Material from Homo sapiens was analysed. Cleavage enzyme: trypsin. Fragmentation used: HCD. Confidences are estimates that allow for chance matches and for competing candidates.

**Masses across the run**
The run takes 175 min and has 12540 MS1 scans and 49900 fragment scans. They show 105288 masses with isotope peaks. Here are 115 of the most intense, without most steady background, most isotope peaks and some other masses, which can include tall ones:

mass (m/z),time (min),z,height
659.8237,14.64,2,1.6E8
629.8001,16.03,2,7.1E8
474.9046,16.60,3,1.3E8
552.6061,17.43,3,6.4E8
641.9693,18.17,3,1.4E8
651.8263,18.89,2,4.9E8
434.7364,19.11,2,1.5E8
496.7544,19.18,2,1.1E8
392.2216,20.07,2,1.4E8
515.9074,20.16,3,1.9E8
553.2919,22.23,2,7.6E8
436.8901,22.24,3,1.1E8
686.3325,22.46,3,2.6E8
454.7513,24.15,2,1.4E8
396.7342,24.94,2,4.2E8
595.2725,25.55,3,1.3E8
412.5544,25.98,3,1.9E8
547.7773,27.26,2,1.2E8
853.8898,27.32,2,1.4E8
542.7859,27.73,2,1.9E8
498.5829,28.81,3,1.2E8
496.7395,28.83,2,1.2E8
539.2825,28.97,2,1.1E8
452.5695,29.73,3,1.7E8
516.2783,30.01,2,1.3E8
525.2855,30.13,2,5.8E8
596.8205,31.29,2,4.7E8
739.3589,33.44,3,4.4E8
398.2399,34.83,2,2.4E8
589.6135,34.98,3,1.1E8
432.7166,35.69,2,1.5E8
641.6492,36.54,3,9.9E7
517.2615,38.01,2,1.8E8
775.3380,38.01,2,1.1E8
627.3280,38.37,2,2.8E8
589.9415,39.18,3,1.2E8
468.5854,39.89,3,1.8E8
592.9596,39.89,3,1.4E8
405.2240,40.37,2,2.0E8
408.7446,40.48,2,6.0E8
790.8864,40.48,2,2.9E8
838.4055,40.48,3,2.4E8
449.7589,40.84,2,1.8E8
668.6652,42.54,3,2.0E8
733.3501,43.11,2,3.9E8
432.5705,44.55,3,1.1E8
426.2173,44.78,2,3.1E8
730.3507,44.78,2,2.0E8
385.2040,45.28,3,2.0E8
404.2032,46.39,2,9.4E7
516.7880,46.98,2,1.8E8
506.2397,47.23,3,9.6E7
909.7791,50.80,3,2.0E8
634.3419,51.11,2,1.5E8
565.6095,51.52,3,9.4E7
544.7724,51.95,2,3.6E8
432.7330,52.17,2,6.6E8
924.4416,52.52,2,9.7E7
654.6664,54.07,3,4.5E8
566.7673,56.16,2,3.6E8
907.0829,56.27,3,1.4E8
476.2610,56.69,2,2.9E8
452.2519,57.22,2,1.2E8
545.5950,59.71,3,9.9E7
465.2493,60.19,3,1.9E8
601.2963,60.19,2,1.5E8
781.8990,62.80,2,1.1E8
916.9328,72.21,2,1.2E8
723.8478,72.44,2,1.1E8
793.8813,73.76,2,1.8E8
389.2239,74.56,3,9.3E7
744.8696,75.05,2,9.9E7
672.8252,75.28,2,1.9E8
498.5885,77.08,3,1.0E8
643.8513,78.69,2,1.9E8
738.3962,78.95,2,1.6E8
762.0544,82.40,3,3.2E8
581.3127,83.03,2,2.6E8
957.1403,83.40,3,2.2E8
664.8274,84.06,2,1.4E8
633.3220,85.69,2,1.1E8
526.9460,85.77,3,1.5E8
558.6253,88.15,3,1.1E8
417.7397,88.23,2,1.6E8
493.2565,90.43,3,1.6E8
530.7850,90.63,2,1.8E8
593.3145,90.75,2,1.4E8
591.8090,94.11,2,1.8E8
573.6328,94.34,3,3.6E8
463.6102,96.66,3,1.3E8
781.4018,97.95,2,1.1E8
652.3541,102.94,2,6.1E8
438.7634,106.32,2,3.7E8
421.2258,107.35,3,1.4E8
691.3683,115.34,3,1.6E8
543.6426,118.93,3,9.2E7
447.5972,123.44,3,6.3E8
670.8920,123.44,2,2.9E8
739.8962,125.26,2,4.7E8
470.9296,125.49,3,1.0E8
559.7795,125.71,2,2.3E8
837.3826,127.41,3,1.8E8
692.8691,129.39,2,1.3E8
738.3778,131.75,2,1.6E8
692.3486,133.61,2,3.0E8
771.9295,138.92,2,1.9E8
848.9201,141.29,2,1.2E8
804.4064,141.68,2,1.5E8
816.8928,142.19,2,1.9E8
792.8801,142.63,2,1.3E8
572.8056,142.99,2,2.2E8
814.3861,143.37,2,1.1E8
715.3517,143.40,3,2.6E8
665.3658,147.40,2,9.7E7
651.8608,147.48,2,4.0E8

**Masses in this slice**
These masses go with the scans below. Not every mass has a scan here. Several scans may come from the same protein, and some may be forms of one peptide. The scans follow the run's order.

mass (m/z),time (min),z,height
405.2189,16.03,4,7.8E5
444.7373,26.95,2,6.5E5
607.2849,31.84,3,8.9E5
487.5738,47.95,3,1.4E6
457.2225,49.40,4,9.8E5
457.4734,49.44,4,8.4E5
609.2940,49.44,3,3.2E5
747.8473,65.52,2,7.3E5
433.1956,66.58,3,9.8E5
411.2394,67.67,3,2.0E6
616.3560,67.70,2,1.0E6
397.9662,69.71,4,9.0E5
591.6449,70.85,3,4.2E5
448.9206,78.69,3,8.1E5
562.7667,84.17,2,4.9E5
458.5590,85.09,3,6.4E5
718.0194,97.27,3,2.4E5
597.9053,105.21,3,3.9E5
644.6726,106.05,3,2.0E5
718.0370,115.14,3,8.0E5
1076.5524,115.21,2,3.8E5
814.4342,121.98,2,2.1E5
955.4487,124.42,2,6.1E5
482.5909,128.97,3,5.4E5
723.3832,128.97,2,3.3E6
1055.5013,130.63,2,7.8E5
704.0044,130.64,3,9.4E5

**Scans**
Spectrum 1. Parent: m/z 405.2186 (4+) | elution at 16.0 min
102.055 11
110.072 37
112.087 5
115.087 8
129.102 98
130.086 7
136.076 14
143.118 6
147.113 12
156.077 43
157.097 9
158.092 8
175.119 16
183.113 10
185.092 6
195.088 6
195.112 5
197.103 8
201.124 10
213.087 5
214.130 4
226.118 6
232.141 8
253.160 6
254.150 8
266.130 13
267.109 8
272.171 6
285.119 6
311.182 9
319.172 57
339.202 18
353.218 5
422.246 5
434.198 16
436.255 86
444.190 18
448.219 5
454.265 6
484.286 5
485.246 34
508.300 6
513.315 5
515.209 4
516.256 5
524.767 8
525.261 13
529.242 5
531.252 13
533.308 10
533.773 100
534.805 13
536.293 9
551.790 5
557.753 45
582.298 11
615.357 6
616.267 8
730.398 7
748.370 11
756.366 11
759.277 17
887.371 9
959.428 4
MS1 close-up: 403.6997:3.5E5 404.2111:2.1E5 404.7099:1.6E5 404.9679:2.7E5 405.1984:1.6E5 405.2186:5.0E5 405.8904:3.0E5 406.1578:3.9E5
Peptide: EVKPPPGRPQPDSGR as its M+1 isotope
Estimated probability: 99%
Assignments: 102.055 [a1], 112.087 [immonium R-NH3], 158.092 [y1-NH3], 175.119 [y1], 185.092 [int PD-CO], 195.112 [int PP], 201.124 [a2], 213.087 [int PD], 214.130 [y2-H2O], 226.118 [int PQ], 232.141 [y2], 266.130 [y5^2], 311.182 [int PGR], 319.172 [y3], 339.202 [b3-H2O], 422.246 [b8-H2O^2], 434.198 [y4], 436.255 [b4-H2O], 448.219 [y8-NH3^2], 454.265 [b4], 485.246 [y9^2], 524.767 [y10-H2O^2], 525.261 [y10-NH3^2], 531.252 [y5], 533.308 [b5-H2O], 533.773 [y10^2], 534.805 [b10-H2O^2], 536.293 [int PGRPQ], 582.298 [y11^2], 756.366 [y7]

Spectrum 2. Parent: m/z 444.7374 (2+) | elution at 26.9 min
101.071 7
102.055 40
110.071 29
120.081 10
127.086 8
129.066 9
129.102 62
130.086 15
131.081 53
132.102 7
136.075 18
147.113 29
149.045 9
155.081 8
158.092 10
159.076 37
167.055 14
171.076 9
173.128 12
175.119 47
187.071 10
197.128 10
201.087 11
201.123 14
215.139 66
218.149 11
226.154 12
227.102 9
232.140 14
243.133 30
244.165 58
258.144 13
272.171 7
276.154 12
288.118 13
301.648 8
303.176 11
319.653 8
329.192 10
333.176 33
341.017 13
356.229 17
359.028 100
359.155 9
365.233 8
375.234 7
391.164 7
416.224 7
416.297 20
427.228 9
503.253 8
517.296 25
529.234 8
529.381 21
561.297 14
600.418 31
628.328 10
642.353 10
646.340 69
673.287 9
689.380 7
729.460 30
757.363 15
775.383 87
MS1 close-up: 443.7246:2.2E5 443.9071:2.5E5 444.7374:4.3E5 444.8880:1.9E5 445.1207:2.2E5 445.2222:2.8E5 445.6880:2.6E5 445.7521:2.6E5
Peptide: LEEQLEK
Estimated probability: 95%
Assignments: 101.071 [immonium Q], 102.055 [immonium E], 129.102 [y1-H2O], 130.086 [y1-NH3], 147.113 [y1], 215.139 [a2], 243.133 [b2], 258.144 [y2-H2O], 276.154 [y2], 517.296 [y4], 628.328 [y5-H2O], 646.340 [y5], 775.383 [y6]

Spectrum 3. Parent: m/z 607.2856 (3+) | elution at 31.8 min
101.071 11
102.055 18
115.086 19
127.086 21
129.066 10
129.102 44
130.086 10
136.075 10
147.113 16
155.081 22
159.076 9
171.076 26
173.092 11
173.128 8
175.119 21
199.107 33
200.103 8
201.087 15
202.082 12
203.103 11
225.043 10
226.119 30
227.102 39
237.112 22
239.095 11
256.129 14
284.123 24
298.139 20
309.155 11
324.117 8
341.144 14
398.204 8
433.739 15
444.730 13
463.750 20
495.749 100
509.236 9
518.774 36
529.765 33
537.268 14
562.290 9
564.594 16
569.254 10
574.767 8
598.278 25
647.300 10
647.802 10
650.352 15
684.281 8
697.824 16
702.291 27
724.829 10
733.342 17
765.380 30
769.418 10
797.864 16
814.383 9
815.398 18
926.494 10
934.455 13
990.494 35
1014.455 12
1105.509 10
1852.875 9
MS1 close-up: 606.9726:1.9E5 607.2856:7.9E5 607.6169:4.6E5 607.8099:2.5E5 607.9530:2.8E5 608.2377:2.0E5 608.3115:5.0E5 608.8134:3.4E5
Peptide: AGPEATTSDPQDLDM[+15.9949]KK
Estimated probability: 99%
Assignments: 101.071 [a2], 102.055 [immonium E], 129.066 [b2], 129.102 [y1-H2O], 130.086 [y1-NH3], 147.113 [y1], 226.119 [b3], 284.123 [int GPE], 298.139 [int PEA], 341.144 [int DPQ], 463.750 [y8-CH4SO^2], 495.749 [y8^2], 509.236 [b6-H2O], 537.268 [y4], 564.594 [y15^3], 569.254 [int PQDLD], 647.300 [y11^2], 647.802 [y11^2 iso1], 650.352 [y5], 697.824 [y12^2], 724.829 [y13-NH3^2], 733.342 [y13^2], 765.380 [y6], 797.864 [y14^2], 926.494 [y8-CH4SO], 990.494 [y8], 1105.509 [y9]

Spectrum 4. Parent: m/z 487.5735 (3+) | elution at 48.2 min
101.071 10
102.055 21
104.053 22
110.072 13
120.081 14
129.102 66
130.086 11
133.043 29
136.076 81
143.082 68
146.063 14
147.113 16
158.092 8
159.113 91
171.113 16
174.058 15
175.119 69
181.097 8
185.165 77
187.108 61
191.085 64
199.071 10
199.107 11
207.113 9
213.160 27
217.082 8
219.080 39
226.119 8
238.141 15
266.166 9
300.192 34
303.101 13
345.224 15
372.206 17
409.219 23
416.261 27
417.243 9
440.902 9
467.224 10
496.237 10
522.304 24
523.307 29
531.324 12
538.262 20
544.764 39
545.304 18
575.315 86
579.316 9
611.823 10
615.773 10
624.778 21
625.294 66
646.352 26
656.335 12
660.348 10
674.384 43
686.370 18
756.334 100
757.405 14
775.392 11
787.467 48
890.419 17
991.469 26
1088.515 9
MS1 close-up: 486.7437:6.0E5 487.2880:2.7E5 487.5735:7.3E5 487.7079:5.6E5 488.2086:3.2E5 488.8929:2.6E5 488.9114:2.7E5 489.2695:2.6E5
Peptide: VIC[+57.0215]PTDEDLKDR
Estimated probability: 99%
Assignments: 102.055 [immonium E], 133.043 [immonium C(cam)], 158.092 [y1-NH3], 175.119 [y1], 185.165 [a2], 213.160 [b2], 266.166 [y4^2], 496.237 [y8^2], 531.324 [y4], 544.764 [y9^2], 615.773 [y10-H2O^2], 624.778 [y10^2], 646.352 [y5], 775.392 [y6], 890.419 [y7], 991.469 [y8], 1088.515 [y9]

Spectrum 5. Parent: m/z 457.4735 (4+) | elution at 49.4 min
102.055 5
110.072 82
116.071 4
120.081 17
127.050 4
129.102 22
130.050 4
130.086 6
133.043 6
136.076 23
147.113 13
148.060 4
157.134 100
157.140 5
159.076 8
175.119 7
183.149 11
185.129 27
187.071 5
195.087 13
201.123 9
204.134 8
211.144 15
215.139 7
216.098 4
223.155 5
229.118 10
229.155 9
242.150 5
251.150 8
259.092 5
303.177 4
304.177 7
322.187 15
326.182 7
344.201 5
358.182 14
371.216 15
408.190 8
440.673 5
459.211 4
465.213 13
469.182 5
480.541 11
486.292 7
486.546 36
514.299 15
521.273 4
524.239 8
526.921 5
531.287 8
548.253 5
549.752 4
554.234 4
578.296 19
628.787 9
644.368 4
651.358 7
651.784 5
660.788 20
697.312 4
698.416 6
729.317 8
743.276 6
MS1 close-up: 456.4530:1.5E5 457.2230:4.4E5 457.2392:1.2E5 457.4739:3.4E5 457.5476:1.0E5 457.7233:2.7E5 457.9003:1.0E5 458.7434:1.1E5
Peptide: ALALHGTC[+57.0215]TGEHGIGM[+15.9949]GK as its M+1 isotope
Estimated probability: 99%
Assignments: 102.055 [immonium E], 110.072 [immonium H], 129.102 [y1-H2O], 130.086 [y1-NH3], 133.043 [immonium C(cam)], 147.113 [y1], 157.134 [a2], 159.076 [int GT], 185.129 [b2], 187.071 [int GE], 195.087 [int HG], 204.134 [y2], 223.155 [int LH-CO], 251.150 [int LH], 322.187 [int ALH], 326.182 [y7-CH4SO^2], 358.182 [y7^2], 408.190 [y4], 486.546 [y14^3], 514.299 [y6-CH4SO], 521.273 [y5], 524.239 [y15^3], 578.296 [y6], 628.787 [y13-CH4SO^2], 651.358 [y7-CH4SO], 651.784 [y13-H2O^2], 660.788 [y13^2], 697.312 [y14-CH4SO^2], 729.317 [y14^2]

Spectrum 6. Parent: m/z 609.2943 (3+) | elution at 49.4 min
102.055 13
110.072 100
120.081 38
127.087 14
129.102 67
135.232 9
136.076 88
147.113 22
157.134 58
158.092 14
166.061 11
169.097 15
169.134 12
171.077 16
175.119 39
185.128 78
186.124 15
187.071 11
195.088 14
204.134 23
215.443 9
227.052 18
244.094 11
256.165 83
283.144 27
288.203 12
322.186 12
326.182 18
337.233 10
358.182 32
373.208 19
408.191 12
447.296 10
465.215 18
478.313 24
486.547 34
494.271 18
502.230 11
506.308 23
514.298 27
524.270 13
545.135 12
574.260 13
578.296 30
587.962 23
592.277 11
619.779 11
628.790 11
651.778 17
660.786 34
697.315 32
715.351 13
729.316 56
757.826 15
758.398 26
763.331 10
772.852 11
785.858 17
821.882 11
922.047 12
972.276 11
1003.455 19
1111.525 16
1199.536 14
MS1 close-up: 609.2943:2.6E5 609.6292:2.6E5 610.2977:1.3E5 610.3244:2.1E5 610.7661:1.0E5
Peptide: ALALHGTC[+57.0215]TGEHGIGM[+15.9949]GK
Estimated probability: 99%
Assignments: 102.055 [immonium E], 110.072 [immonium H], 129.102 [y1-H2O], 147.113 [y1], 157.134 [a2], 185.128 [b2], 186.124 [y2-H2O], 187.071 [int GE], 195.088 [int HG], 204.134 [y2], 256.165 [b3], 322.186 [int ALH], 326.182 [y7-CH4SO^2], 358.182 [y7^2], 408.191 [y4], 478.313 [a5], 506.308 [b5], 514.298 [y6-CH4SO], 578.296 [y6], 587.962 [precursor-CH4SO^3], 628.790 [y13-CH4SO^2], 651.778 [y13-H2O^2], 660.786 [y13^2], 697.315 [y14-CH4SO^2], 715.351 [y7], 729.316 [y14^2], 785.858 [y15^2], 1111.525 [b11]

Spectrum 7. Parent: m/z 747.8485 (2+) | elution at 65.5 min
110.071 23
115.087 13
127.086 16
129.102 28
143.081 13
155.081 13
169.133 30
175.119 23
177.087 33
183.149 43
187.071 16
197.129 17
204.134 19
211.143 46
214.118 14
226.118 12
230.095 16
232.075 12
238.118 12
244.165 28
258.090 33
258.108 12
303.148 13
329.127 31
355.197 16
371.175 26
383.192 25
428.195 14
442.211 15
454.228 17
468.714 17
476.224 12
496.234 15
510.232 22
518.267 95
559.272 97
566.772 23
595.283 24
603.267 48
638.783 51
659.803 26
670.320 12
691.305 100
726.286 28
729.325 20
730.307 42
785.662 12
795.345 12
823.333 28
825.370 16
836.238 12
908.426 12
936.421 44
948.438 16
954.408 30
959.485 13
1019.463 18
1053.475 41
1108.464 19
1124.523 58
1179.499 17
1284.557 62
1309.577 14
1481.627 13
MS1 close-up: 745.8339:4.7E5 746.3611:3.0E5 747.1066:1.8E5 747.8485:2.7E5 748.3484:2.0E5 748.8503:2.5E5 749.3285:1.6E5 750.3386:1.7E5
Peptide: LPC[+57.0215]AVEEHPVGEAS
Estimated probability: 99%
Assignments: 110.071 [immonium H], 169.133 [int PV-CO], 177.087 [y2], 183.149 [a2], 187.071 [int GE], 197.129 [int PV], 211.143 [b2], 230.095 [int PC[+57.0215]-CO], 232.075 [int C[+57.0215]A], 258.090 [int PC[+57.0215]], 258.108 [int GEA], 329.127 [int PC[+57.0215]A], 371.175 [b3], 383.192 [int PVGE], 428.195 [int PC[+57.0215]AV], 442.211 [b4], 454.228 [int PVGEA], 468.714 [b8^2], 559.272 [y6], 566.772 [b10^2], 595.283 [b11^2], 659.803 [b12^2], 670.320 [b6], 691.305 [y13^2], 825.370 [y8], 908.426 [a8], 936.421 [b8], 954.408 [y9], 1053.475 [y10], 1124.523 [y11], 1284.557 [y12]

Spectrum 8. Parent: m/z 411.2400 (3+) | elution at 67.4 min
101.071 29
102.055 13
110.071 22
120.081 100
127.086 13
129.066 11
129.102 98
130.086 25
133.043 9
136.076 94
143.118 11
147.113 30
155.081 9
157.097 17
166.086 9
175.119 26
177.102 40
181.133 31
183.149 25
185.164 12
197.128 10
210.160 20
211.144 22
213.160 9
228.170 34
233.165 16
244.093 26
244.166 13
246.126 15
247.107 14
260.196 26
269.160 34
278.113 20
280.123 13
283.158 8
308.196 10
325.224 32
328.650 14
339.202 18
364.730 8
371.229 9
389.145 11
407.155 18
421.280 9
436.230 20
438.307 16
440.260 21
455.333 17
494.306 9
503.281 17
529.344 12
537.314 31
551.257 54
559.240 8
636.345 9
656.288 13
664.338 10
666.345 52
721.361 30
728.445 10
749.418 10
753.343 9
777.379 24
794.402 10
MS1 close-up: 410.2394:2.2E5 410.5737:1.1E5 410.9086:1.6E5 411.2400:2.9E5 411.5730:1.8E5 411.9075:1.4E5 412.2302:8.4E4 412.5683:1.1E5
Peptide: KVPLQYNELK
Estimated probability: 99%
Assignments: 101.071 [immonium Q], 102.055 [immonium E], 129.102 [y1-H2O], 130.086 [y1-NH3], 136.076 [immonium Y], 147.113 [y1], 210.160 [b2-H2O], 211.144 [b2-NH3], 228.170 [b2], 260.196 [y2], 308.196 [b3-NH3], 325.224 [b3], 339.202 [int PLQ], 371.229 [y3-H2O], 389.145 [int YNE-H2O], 407.155 [int YNE], 421.280 [b4-NH3], 438.307 [b4], 503.281 [y4], 666.345 [y5], 777.379 [y6-NH3], 794.402 [y6]

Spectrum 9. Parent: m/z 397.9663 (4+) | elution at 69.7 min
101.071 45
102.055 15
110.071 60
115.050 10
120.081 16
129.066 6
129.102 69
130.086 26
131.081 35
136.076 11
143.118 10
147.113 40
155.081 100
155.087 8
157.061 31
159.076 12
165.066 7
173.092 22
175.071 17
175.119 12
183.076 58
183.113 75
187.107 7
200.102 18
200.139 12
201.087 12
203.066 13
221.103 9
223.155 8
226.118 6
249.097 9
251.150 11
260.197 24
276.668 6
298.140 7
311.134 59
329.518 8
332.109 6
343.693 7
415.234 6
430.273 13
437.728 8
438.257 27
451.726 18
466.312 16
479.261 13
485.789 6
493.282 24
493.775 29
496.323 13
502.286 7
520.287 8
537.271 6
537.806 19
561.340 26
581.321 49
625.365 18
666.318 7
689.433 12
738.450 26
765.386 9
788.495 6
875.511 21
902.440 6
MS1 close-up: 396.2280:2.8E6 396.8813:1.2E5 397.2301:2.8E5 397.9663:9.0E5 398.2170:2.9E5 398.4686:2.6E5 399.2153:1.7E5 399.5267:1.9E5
Peptide: EAQVSAQHLEVHLK
Estimated probability: 99%
Assignments: 101.071 [immonium Q], 102.055 [a1], 110.071 [immonium H], 129.102 [y1-H2O], 130.086 [y1-NH3], 131.081 [int SA-CO], 147.113 [y1], 159.076 [int SA], 173.092 [a2], 183.076 [b2-H2O], 187.107 [int VS], 200.102 [int AQ], 201.087 [b2], 223.155 [int HL-CO], 251.150 [int HL], 260.197 [y2], 311.134 [b3-H2O], 438.257 [y7^2], 479.261 [int HLEV], 493.282 [y8-H2O^2], 493.775 [y8-NH3^2], 496.323 [y4], 502.286 [y8^2], 537.806 [y9^2], 581.321 [y10^2], 625.365 [y5], 738.450 [y6], 875.511 [y7]

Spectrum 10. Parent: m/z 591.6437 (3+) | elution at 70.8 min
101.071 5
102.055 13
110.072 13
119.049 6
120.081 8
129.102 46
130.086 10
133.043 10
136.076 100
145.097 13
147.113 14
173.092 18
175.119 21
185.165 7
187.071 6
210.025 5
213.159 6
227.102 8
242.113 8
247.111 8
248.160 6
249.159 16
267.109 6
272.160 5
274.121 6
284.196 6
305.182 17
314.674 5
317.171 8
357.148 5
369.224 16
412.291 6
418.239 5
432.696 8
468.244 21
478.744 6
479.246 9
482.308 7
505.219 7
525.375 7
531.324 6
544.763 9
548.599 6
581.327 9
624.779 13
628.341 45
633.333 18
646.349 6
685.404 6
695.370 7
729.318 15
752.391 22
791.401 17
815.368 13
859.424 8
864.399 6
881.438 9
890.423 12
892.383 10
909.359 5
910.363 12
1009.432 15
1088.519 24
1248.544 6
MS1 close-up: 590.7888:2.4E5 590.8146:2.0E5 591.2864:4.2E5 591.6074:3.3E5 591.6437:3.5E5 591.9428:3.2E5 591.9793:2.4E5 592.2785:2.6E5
Against scan 4, the neutral mass is about 312.21 Da heavier. Recurring here: that scan's y1, y4, y5, y7, y9, y9^2 and y10^2. Shifted by that mass: scan 4's b2 to 525.375 (b5 here).
Peptide: KAIVIC[+57.0215]PTDEDLKDR
Estimated probability: 99%
Assignments: 102.055 [immonium E], 133.043 [immonium C(cam)], 175.119 [y1], 284.196 [int AIV], 314.674 [y5-H2O^2], 412.291 [b4], 418.239 [y3], 525.375 [b5], 531.324 [y4], 544.763 [y9^2], 624.779 [y10^2], 628.341 [y5-H2O], 646.349 [y5], 685.404 [b6], 890.423 [y7], 1088.519 [y9], 1248.544 [y10]
Further peaks fit a co-eluting peptide: YLEHGEYEGNLYGTK [z=3] - 147.113 [y1], 248.160 [y2], 305.182 [y3], 468.244 [y4], 581.327 [y5], 695.370 [y6], 729.318 [b6], 752.391 [y7], 881.438 [y8], 892.383 [b7]

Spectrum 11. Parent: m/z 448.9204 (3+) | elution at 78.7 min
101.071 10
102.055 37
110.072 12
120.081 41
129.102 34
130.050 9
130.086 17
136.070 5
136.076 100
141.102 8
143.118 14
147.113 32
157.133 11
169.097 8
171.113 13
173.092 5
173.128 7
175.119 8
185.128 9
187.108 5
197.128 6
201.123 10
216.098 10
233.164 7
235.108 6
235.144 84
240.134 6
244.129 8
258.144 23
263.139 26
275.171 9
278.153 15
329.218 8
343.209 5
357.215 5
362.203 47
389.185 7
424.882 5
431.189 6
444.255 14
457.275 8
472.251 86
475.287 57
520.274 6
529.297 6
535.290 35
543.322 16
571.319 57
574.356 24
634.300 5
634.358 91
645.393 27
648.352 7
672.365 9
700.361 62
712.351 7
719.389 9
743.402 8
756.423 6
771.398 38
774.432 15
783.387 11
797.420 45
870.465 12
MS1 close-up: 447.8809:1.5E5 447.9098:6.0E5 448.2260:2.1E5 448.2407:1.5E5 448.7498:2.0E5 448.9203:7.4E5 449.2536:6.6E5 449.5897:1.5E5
Peptide: RVSEVEAVLSQK
Estimated probability: 99%
Assignments: 101.071 [immonium Q], 102.055 [immonium E], 120.081 [b2-NH3^2], 129.102 [y1-H2O], 130.086 [y1-NH3], 143.118 [int AV-CO], 147.113 [y1], 169.097 [int VS-H2O], 171.113 [int AV], 173.092 [y3-NH3^2], 173.128 [int LS-CO], 187.108 [int VS], 201.123 [int LS], 216.098 [int SQ], 258.144 [y2-NH3], 275.171 [y2], 343.209 [b3], 362.203 [y3], 444.255 [a4], 457.275 [y4-H2O], 472.251 [b4], 475.287 [y4], 543.322 [a5], 571.319 [b5], 574.356 [y5], 645.393 [y6], 672.365 [a6], 700.361 [b6], 743.402 [a7], 756.423 [y7-H2O], 771.398 [b7], 774.432 [y7], 870.465 [b8]

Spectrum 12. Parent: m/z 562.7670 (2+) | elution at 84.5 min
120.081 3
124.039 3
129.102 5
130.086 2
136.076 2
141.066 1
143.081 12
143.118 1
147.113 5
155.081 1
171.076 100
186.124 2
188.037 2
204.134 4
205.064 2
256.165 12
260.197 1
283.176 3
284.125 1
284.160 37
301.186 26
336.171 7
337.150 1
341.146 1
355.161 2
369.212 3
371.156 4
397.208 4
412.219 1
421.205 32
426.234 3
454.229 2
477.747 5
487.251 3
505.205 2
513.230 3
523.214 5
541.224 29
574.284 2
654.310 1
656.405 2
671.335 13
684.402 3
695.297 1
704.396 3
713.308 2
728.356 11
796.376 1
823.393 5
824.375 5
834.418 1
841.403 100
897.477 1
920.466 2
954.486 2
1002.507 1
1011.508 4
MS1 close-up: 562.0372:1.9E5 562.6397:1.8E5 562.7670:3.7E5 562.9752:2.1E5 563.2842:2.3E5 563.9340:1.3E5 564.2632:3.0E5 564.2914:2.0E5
Peptide: GM[+15.9949]DTPAFELK
Estimated probability: 90%
Assignments: 120.081 [immonium F], 129.102 [y1-H2O], 130.086 [y1-NH3], 141.066 [b2-CH4SO], 147.113 [y1], 205.064 [b2], 260.197 [y2], 704.396 [y6], 920.466 [y8]

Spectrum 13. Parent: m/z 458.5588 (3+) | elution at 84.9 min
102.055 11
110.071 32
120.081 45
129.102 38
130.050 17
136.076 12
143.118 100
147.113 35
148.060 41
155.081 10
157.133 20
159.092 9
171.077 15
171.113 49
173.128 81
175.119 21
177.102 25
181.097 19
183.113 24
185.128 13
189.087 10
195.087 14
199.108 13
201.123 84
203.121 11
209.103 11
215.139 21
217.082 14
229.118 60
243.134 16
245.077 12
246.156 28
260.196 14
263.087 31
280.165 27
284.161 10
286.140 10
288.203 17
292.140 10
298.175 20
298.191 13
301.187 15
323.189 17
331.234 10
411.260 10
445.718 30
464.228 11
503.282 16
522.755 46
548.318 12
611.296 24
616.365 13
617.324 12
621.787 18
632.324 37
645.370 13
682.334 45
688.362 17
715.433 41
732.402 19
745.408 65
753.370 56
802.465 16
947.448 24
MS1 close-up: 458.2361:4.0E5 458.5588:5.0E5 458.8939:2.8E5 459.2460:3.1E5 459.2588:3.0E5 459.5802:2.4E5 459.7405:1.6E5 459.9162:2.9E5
Peptide: LDTPGHAAFSAMR
Estimated probability: 99%
Assignments: 110.071 [immonium H], 120.081 [immonium F], 175.119 [y1], 201.123 [a2], 229.118 [b2], 292.140 [int PGH], 445.718 [y8^2], 464.228 [y4], 522.755 [y10^2], 611.296 [y5], 621.787 [y12-H2O^2], 682.334 [y6], 753.370 [y7], 947.448 [y9]

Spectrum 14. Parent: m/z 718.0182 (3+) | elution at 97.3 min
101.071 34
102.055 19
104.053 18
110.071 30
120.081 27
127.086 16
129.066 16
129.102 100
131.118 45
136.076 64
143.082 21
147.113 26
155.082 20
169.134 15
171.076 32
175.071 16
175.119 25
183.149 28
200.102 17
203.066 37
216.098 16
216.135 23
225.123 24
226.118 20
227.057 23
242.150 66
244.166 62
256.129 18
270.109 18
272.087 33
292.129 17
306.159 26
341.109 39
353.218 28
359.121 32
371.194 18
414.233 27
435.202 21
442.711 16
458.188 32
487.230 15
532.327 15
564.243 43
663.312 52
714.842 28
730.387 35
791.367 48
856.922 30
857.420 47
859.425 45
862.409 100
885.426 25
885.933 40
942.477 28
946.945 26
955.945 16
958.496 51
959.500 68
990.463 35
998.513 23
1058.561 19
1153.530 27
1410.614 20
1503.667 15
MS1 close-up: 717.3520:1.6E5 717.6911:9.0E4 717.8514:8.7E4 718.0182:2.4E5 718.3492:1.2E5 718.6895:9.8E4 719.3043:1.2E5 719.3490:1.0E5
Peptide: LQEIKEQEYQAQVEEMR as its M+1 isotope
Estimated probability: 99%
Assignments: 101.071 [immonium Q], 102.055 [immonium E], 104.053 [immonium M], 136.076 [immonium Y], 175.119 [y1], 225.123 [b2-NH3], 242.150 [b2], 306.159 [y2], 371.194 [b3], 435.202 [y3], 564.243 [y4], 663.312 [y5], 791.367 [y6], 862.409 [y7], 946.945 [y15-NH3^2], 990.463 [y8], 998.513 [b8], 1153.530 [y9]

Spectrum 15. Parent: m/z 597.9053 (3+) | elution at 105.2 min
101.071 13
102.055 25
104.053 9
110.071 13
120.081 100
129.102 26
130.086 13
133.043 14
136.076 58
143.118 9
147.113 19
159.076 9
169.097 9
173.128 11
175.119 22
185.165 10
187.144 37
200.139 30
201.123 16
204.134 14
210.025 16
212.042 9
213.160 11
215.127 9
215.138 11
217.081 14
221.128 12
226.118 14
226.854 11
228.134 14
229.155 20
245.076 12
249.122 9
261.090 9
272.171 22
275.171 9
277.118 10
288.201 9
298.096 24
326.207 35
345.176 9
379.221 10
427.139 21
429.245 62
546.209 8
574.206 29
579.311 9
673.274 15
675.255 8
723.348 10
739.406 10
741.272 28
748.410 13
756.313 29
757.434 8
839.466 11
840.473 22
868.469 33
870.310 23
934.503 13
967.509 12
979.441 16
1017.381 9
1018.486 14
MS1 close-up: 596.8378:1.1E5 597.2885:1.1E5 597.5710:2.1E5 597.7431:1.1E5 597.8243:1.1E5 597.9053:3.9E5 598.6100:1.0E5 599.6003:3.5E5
Peptide: unidentified

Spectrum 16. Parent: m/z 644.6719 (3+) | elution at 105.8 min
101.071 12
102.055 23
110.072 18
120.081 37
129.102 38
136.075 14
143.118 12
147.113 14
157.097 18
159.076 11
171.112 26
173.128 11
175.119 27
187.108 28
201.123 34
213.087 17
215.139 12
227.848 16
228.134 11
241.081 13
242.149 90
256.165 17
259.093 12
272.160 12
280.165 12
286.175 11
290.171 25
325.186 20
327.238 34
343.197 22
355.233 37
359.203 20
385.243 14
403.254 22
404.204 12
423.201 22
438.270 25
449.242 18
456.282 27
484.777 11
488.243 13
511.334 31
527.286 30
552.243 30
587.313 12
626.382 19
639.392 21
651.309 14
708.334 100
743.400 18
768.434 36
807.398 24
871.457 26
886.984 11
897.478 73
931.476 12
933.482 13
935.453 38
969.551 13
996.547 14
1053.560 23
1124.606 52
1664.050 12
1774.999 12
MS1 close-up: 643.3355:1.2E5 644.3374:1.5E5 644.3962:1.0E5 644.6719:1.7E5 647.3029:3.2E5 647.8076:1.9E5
Peptide: RQLLQEEVGAVGVETM[+15.9949]R as its M+1 isotope
Estimated probability: 99%
Assignments: 101.071 [immonium Q], 102.055 [immonium E], 175.119 [y1], 228.134 [int VGA], 256.165 [int VGV], 355.233 [int QLL], 359.203 [y3-CH4SO], 404.204 [y7^2], 423.201 [y3], 449.242 [b7^2], 488.243 [y4-CH4SO], 511.334 [b4], 527.286 [b9^2], 552.243 [y4], 587.313 [y5-CH4SO], 639.392 [b5], 651.309 [y5], 708.334 [y6], 743.400 [y7-CH4SO], 768.434 [b6], 807.398 [y7], 871.457 [y9-CH4SO], 897.478 [b7], 935.453 [y9], 996.547 [b8], 1053.560 [b9], 1124.606 [b10]

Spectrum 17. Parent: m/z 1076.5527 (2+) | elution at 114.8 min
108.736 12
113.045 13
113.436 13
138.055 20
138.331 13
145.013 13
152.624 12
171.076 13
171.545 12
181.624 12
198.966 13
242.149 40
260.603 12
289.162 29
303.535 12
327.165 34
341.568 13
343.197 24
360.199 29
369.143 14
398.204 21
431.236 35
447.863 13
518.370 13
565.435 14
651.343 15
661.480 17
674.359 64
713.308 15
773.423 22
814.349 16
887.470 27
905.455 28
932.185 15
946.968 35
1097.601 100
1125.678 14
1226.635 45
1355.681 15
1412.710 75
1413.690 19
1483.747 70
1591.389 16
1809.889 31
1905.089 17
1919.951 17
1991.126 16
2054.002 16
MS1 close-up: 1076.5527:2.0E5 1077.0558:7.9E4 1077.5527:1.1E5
Peptide: LQTPTQAGEEPLNVGSVAAGGR
Estimated probability: 99%
Assignments: 242.149 [b2], 289.162 [y3], 327.165 [int QTP], 343.197 [b3], 360.199 [y4], 398.204 [int PTQA], 431.236 [y5], 651.343 [b6-H2O], 674.359 [y8], 773.423 [y9], 887.470 [y10], 905.455 [y19^2], 946.968 [y20-H2O^2], 1097.601 [y12], 1226.635 [y13], 1355.681 [y14], 1412.710 [y15], 1483.747 [y16], 1809.889 [y19]

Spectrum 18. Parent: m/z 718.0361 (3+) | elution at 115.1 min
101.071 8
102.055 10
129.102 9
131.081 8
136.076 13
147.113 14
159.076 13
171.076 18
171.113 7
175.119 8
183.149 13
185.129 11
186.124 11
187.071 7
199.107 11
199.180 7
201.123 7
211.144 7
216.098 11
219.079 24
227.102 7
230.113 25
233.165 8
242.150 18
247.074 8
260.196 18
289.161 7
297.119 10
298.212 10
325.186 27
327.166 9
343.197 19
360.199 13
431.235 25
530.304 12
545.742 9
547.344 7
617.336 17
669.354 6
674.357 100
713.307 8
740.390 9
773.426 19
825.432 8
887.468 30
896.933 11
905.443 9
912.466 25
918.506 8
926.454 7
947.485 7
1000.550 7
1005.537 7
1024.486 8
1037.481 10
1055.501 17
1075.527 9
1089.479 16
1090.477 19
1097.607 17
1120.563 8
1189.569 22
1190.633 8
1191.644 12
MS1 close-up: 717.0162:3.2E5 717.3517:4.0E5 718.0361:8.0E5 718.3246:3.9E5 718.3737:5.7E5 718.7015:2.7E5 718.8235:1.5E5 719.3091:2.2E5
The same neutral mass as scan 17, at another charge and at about the same time. The peaks in common include scan 17's b3, y3, y4, y5, y8, y9, y10 and y12.
Peptide: LQTPTQAGEEPLNVGSVAAGGR
Estimated probability: 99%
Assignments: 101.071 [immonium Q], 102.055 [immonium E], 159.076 [int GE-CO], 171.113 [int VA], 175.119 [y1], 183.149 [int PL-CO], 187.071 [int GE], 199.107 [int TP], 211.144 [int PL], 227.102 [int EP], 230.113 [int QT], 242.150 [b2], 289.161 [y3], 325.186 [b3-H2O], 327.166 [int QTP], 343.197 [b3], 360.199 [y4], 431.235 [y5], 530.304 [y6], 617.336 [y7], 669.354 [b6], 674.357 [y8], 740.390 [b7], 773.426 [y9], 887.468 [y10], 926.454 [b9], 1000.550 [y11], 1037.481 [b10-H2O], 1055.501 [b10], 1097.607 [y12]

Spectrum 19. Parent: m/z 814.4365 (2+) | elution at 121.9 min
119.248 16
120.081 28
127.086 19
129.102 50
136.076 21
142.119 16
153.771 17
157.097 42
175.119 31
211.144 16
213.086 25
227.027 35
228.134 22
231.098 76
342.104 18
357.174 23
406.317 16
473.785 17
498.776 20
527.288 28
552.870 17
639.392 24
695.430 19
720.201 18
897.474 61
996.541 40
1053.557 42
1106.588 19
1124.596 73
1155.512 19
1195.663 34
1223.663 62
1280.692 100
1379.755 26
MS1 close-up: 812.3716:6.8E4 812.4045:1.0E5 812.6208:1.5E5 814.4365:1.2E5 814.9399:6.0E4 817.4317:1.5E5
Peptide: RQLLQEEVGAVGVET
Estimated probability: 99%
Assignments: 129.102 [int VG-CO], 157.097 [int VG], 228.134 [int VGA], 231.098 [y2-H2O], 357.174 [int EVGA], 498.776 [b8^2], 527.288 [b9^2], 639.392 [b5], 897.474 [b7], 996.541 [b8], 1053.557 [b9], 1106.588 [b10-H2O], 1124.596 [b10], 1223.663 [b11], 1280.692 [b12], 1379.755 [b13]

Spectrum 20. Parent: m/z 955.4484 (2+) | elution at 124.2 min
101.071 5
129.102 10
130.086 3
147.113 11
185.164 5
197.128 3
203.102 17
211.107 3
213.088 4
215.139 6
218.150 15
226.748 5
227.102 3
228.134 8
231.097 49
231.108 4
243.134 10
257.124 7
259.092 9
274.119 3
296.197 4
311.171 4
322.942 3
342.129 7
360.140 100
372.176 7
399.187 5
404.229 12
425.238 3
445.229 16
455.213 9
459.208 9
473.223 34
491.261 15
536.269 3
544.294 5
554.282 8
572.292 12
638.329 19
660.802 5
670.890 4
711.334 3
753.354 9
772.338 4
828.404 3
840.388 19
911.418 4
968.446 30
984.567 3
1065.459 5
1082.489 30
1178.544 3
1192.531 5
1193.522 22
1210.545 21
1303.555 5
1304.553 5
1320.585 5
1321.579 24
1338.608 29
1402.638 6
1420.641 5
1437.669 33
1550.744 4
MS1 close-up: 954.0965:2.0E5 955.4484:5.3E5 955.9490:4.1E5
Peptide: TEEIVQQNGASDFSWAK
Estimated probability: 99%
Assignments: 101.071 [immonium Q], 129.102 [y1-H2O], 130.086 [y1-NH3], 147.113 [y1], 203.102 [a2], 213.088 [b2-H2O], 215.139 [int EI-CO], 218.150 [y2], 228.134 [int VQ], 231.097 [b2], 243.134 [int EI], 257.124 [int QQ], 259.092 [int EE], 274.119 [int SW], 342.129 [b3-H2O], 360.140 [b3], 372.176 [int EEI], 404.229 [y3], 445.229 [a4], 455.213 [b4-H2O], 473.223 [b4], 491.261 [y4], 544.294 [a5], 554.282 [b5-H2O], 572.292 [b5], 638.329 [y5], 660.802 [y12-H2O^2], 753.354 [y6], 828.404 [b7], 840.388 [y7], 911.418 [y8], 968.446 [y9], 1065.459 [y10-NH3], 1082.489 [y10], 1192.531 [y11-H2O], 1193.522 [y11-NH3], 1210.545 [y11], 1320.585 [y12-H2O], 1321.579 [y12-NH3], 1338.608 [y12], 1420.641 [y13-NH3], 1437.669 [y13], 1550.744 [y14]

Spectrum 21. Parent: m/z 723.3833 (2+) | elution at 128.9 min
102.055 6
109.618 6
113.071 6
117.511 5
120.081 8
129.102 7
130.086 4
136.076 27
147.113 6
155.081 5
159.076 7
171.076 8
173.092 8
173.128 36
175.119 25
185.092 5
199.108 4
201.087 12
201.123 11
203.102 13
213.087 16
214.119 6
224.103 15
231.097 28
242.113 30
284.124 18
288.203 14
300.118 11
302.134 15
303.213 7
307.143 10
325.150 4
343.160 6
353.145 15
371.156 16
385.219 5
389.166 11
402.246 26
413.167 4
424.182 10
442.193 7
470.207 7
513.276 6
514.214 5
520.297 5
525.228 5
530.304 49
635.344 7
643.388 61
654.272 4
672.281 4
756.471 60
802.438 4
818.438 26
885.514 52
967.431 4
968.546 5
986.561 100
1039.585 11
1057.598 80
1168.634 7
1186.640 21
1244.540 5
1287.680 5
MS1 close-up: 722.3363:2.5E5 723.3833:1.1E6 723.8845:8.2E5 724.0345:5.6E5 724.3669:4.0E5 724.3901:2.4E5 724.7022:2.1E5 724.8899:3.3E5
Peptide: ASTEATELLQNIR
Estimated probability: 99%
Assignments: 102.055 [immonium E], 155.081 [int AT-H2O], 159.076 [b2], 173.092 [int AT], 175.119 [y1], 201.087 [int EA], 203.102 [int TE-CO], 213.087 [int TE-H2O], 231.097 [int TE], 242.113 [b3-H2O], 284.124 [int TEA-H2O], 288.203 [y2], 302.134 [int TEA], 371.156 [b4-H2O], 385.219 [y3-NH3], 389.166 [b4], 402.246 [y3], 442.193 [b5-H2O], 513.276 [y4-NH3], 520.297 [y9-H2O^2], 530.304 [y4], 635.344 [y11-H2O^2], 643.388 [y5], 672.281 [b7-H2O], 756.471 [y6], 885.514 [y7], 968.546 [y8-H2O], 986.561 [y8], 1039.585 [y9-H2O], 1057.598 [y9], 1168.634 [y10-H2O], 1186.640 [y10], 1287.680 [y11]

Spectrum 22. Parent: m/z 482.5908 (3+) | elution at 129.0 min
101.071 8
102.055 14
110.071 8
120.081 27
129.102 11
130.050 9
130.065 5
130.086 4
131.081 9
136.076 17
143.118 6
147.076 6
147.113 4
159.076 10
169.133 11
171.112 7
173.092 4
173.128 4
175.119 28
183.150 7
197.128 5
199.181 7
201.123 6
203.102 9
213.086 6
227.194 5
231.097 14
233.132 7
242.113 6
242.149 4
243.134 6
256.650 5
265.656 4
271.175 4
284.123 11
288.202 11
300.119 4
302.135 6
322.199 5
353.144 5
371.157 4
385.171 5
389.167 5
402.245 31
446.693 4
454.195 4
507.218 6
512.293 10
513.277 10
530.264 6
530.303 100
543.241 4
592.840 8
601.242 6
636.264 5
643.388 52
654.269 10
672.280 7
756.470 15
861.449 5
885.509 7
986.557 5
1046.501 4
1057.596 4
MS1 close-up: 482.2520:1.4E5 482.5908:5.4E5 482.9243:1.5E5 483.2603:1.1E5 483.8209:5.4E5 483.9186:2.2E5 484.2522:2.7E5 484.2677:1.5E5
Same neutral mass as scan 21, in a different charge state and at about the same time. Shared peaks include scan 21's y2, y3, y4, y5, y6, y7, y8 and y9.
Peptide: ASTEATELLQNIR
Estimated probability: 99%
Assignments: 101.071 [immonium Q], 102.055 [immonium E], 131.081 [a2], 159.076 [b2], 173.092 [int AT], 175.119 [y1], 203.102 [int TE-CO], 213.086 [int TE-H2O], 231.097 [int TE], 242.113 [b3-H2O], 242.149 [int LQ], 243.134 [int EL], 265.656 [y4^2], 271.175 [y2-NH3], 284.123 [int TEA-H2O], 288.202 [y2], 302.135 [int TEA], 322.199 [y5^2], 371.157 [b4-H2O], 389.167 [b4], 402.245 [y3], 512.293 [y4-H2O], 513.277 [y4-NH3], 530.303 [y4], 543.241 [b6-H2O], 643.388 [y5], 672.280 [b7-H2O], 756.470 [y6], 885.509 [y7], 986.557 [y8], 1057.596 [y9]

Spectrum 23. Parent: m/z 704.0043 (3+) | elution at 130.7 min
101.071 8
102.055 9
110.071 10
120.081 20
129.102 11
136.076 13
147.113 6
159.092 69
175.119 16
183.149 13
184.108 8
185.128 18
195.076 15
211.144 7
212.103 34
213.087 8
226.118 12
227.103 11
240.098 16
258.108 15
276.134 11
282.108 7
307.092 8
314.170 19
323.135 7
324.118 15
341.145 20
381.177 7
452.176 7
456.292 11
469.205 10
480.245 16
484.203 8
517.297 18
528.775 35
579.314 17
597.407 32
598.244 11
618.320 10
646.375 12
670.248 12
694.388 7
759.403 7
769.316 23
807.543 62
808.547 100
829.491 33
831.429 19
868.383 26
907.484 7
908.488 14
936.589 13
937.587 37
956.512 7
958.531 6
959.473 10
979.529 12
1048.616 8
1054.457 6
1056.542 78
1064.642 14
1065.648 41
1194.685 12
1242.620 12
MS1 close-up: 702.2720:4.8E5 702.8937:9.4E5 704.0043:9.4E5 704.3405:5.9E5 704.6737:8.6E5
Peptide: C[+57.0215]EPPDAVVWPQNVEQVSR
Estimated probability: 90%
Assignments: 101.071 [immonium Q], 102.055 [immonium E], 159.092 [immonium W], 175.119 [y1], 381.177 [int PPDA], 480.245 [y8^2], 528.775 [y9^2], 579.314 [int PPDAVV], 618.320 [y5], 670.248 [b6], 769.316 [b7], 831.429 [y7], 868.383 [b8], 1054.457 [b9], 1056.542 [y9], 1242.620 [y10]
Further peaks fit a co-eluting peptide: NPEQEPIPIVLR [z=2] - 212.103 [b2], 341.145 [b3], 469.205 [b4], 597.407 [y5], 598.244 [b5], 807.543 [y7], 936.589 [y8], 1064.642 [y9]

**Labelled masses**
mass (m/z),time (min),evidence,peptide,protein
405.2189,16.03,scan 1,EVKPPPGRPQPDSGR as its M+1 isotope,HNRNPA3
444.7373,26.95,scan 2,LEEQLEK,CIT
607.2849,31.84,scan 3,AGPEATTSDPQDLDM[+15.9949]KK,PALM
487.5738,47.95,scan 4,VIC[+57.0215]PTDEDLKDR,HNRNPUL1
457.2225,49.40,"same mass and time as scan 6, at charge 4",ALALHGTC[+57.0215]TGEHGIGM[+15.9949]GK,LDHD
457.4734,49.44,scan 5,ALALHGTC[+57.0215]TGEHGIGM[+15.9949]GK as its M+1 isotope,LDHD
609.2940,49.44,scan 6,ALALHGTC[+57.0215]TGEHGIGM[+15.9949]GK,LDHD
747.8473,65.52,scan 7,LPC[+57.0215]AVEEHPVGEAS,MTIF2
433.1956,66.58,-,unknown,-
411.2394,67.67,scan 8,KVPLQYNELK,a variant or close relative of CIT
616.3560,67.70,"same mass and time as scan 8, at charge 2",KVPLQYNELK,a variant or close relative of CIT
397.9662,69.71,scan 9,EAQVSAQHLEVHLK,CIT
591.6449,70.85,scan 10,KAIVIC[+57.0215]PTDEDLKDR,HNRNPUL1
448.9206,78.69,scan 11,RVSEVEAVLSQK,CIT
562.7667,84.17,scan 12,GM[+15.9949]DTPAFELK,HARS2
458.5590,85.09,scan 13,LDTPGHAAFSAMR,MTIF2
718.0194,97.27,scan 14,LQEIKEQEYQAQVEEMR as its M+1 isotope,CIT
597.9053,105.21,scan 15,unknown,-
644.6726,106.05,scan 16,RQLLQEEVGAVGVETM[+15.9949]R as its M+1 isotope,LDHD
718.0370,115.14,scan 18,LQTPTQAGEEPLNVGSVAAGGR,HARS2
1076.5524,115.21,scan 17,LQTPTQAGEEPLNVGSVAAGGR,HARS2
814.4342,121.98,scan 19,RQLLQEEVGAVGVET,LDHD
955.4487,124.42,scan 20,TEEIVQQNGASDFSWAK,LDHD
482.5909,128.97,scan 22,ASTEATELLQNIR,CIT
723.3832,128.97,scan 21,ASTEATELLQNIR,CIT
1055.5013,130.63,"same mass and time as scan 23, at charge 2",C[+57.0215]EPPDAVVWPQNVEQVSR,LDHD
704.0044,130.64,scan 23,C[+57.0215]EPPDAVVWPQNVEQVSR,LDHD

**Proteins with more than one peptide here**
- Scans 2, 8, 9, 11, 14, 21 and 22: 6 peptides of Citron Rho-interacting kinase (CIT, O14578) or of its close relatives.
- Scans 4 and 10: 2 peptides of Heterogeneous nuclear ribonucleoprotein U-like protein 1 (HNRNPUL1, Q9BUJ2). These scans cover residues 527-541 of its 856 residues.
- Scans 5, 6, 16, 19, 20 and 23: 5 peptides of Probable D-lactate dehydrogenase, mitochondrial (LDHD, Q86WU2). These scans cover residues 63-80, 342-358 and 455-489 of its 507 residues.
- Scans 7 and 13: 2 peptides of Translation initiation factor IF-2, mitochondrial (MTIF2, P46199). These scans cover residues 233-245 and 614-627 of its 727 residues.
- Scans 12, 17 and 18: 2 peptides of Histidine--tRNA ligase, mitochondrial (HARS2, P49590). These scans cover residues 92-101 and 342-363 of its 506 residues.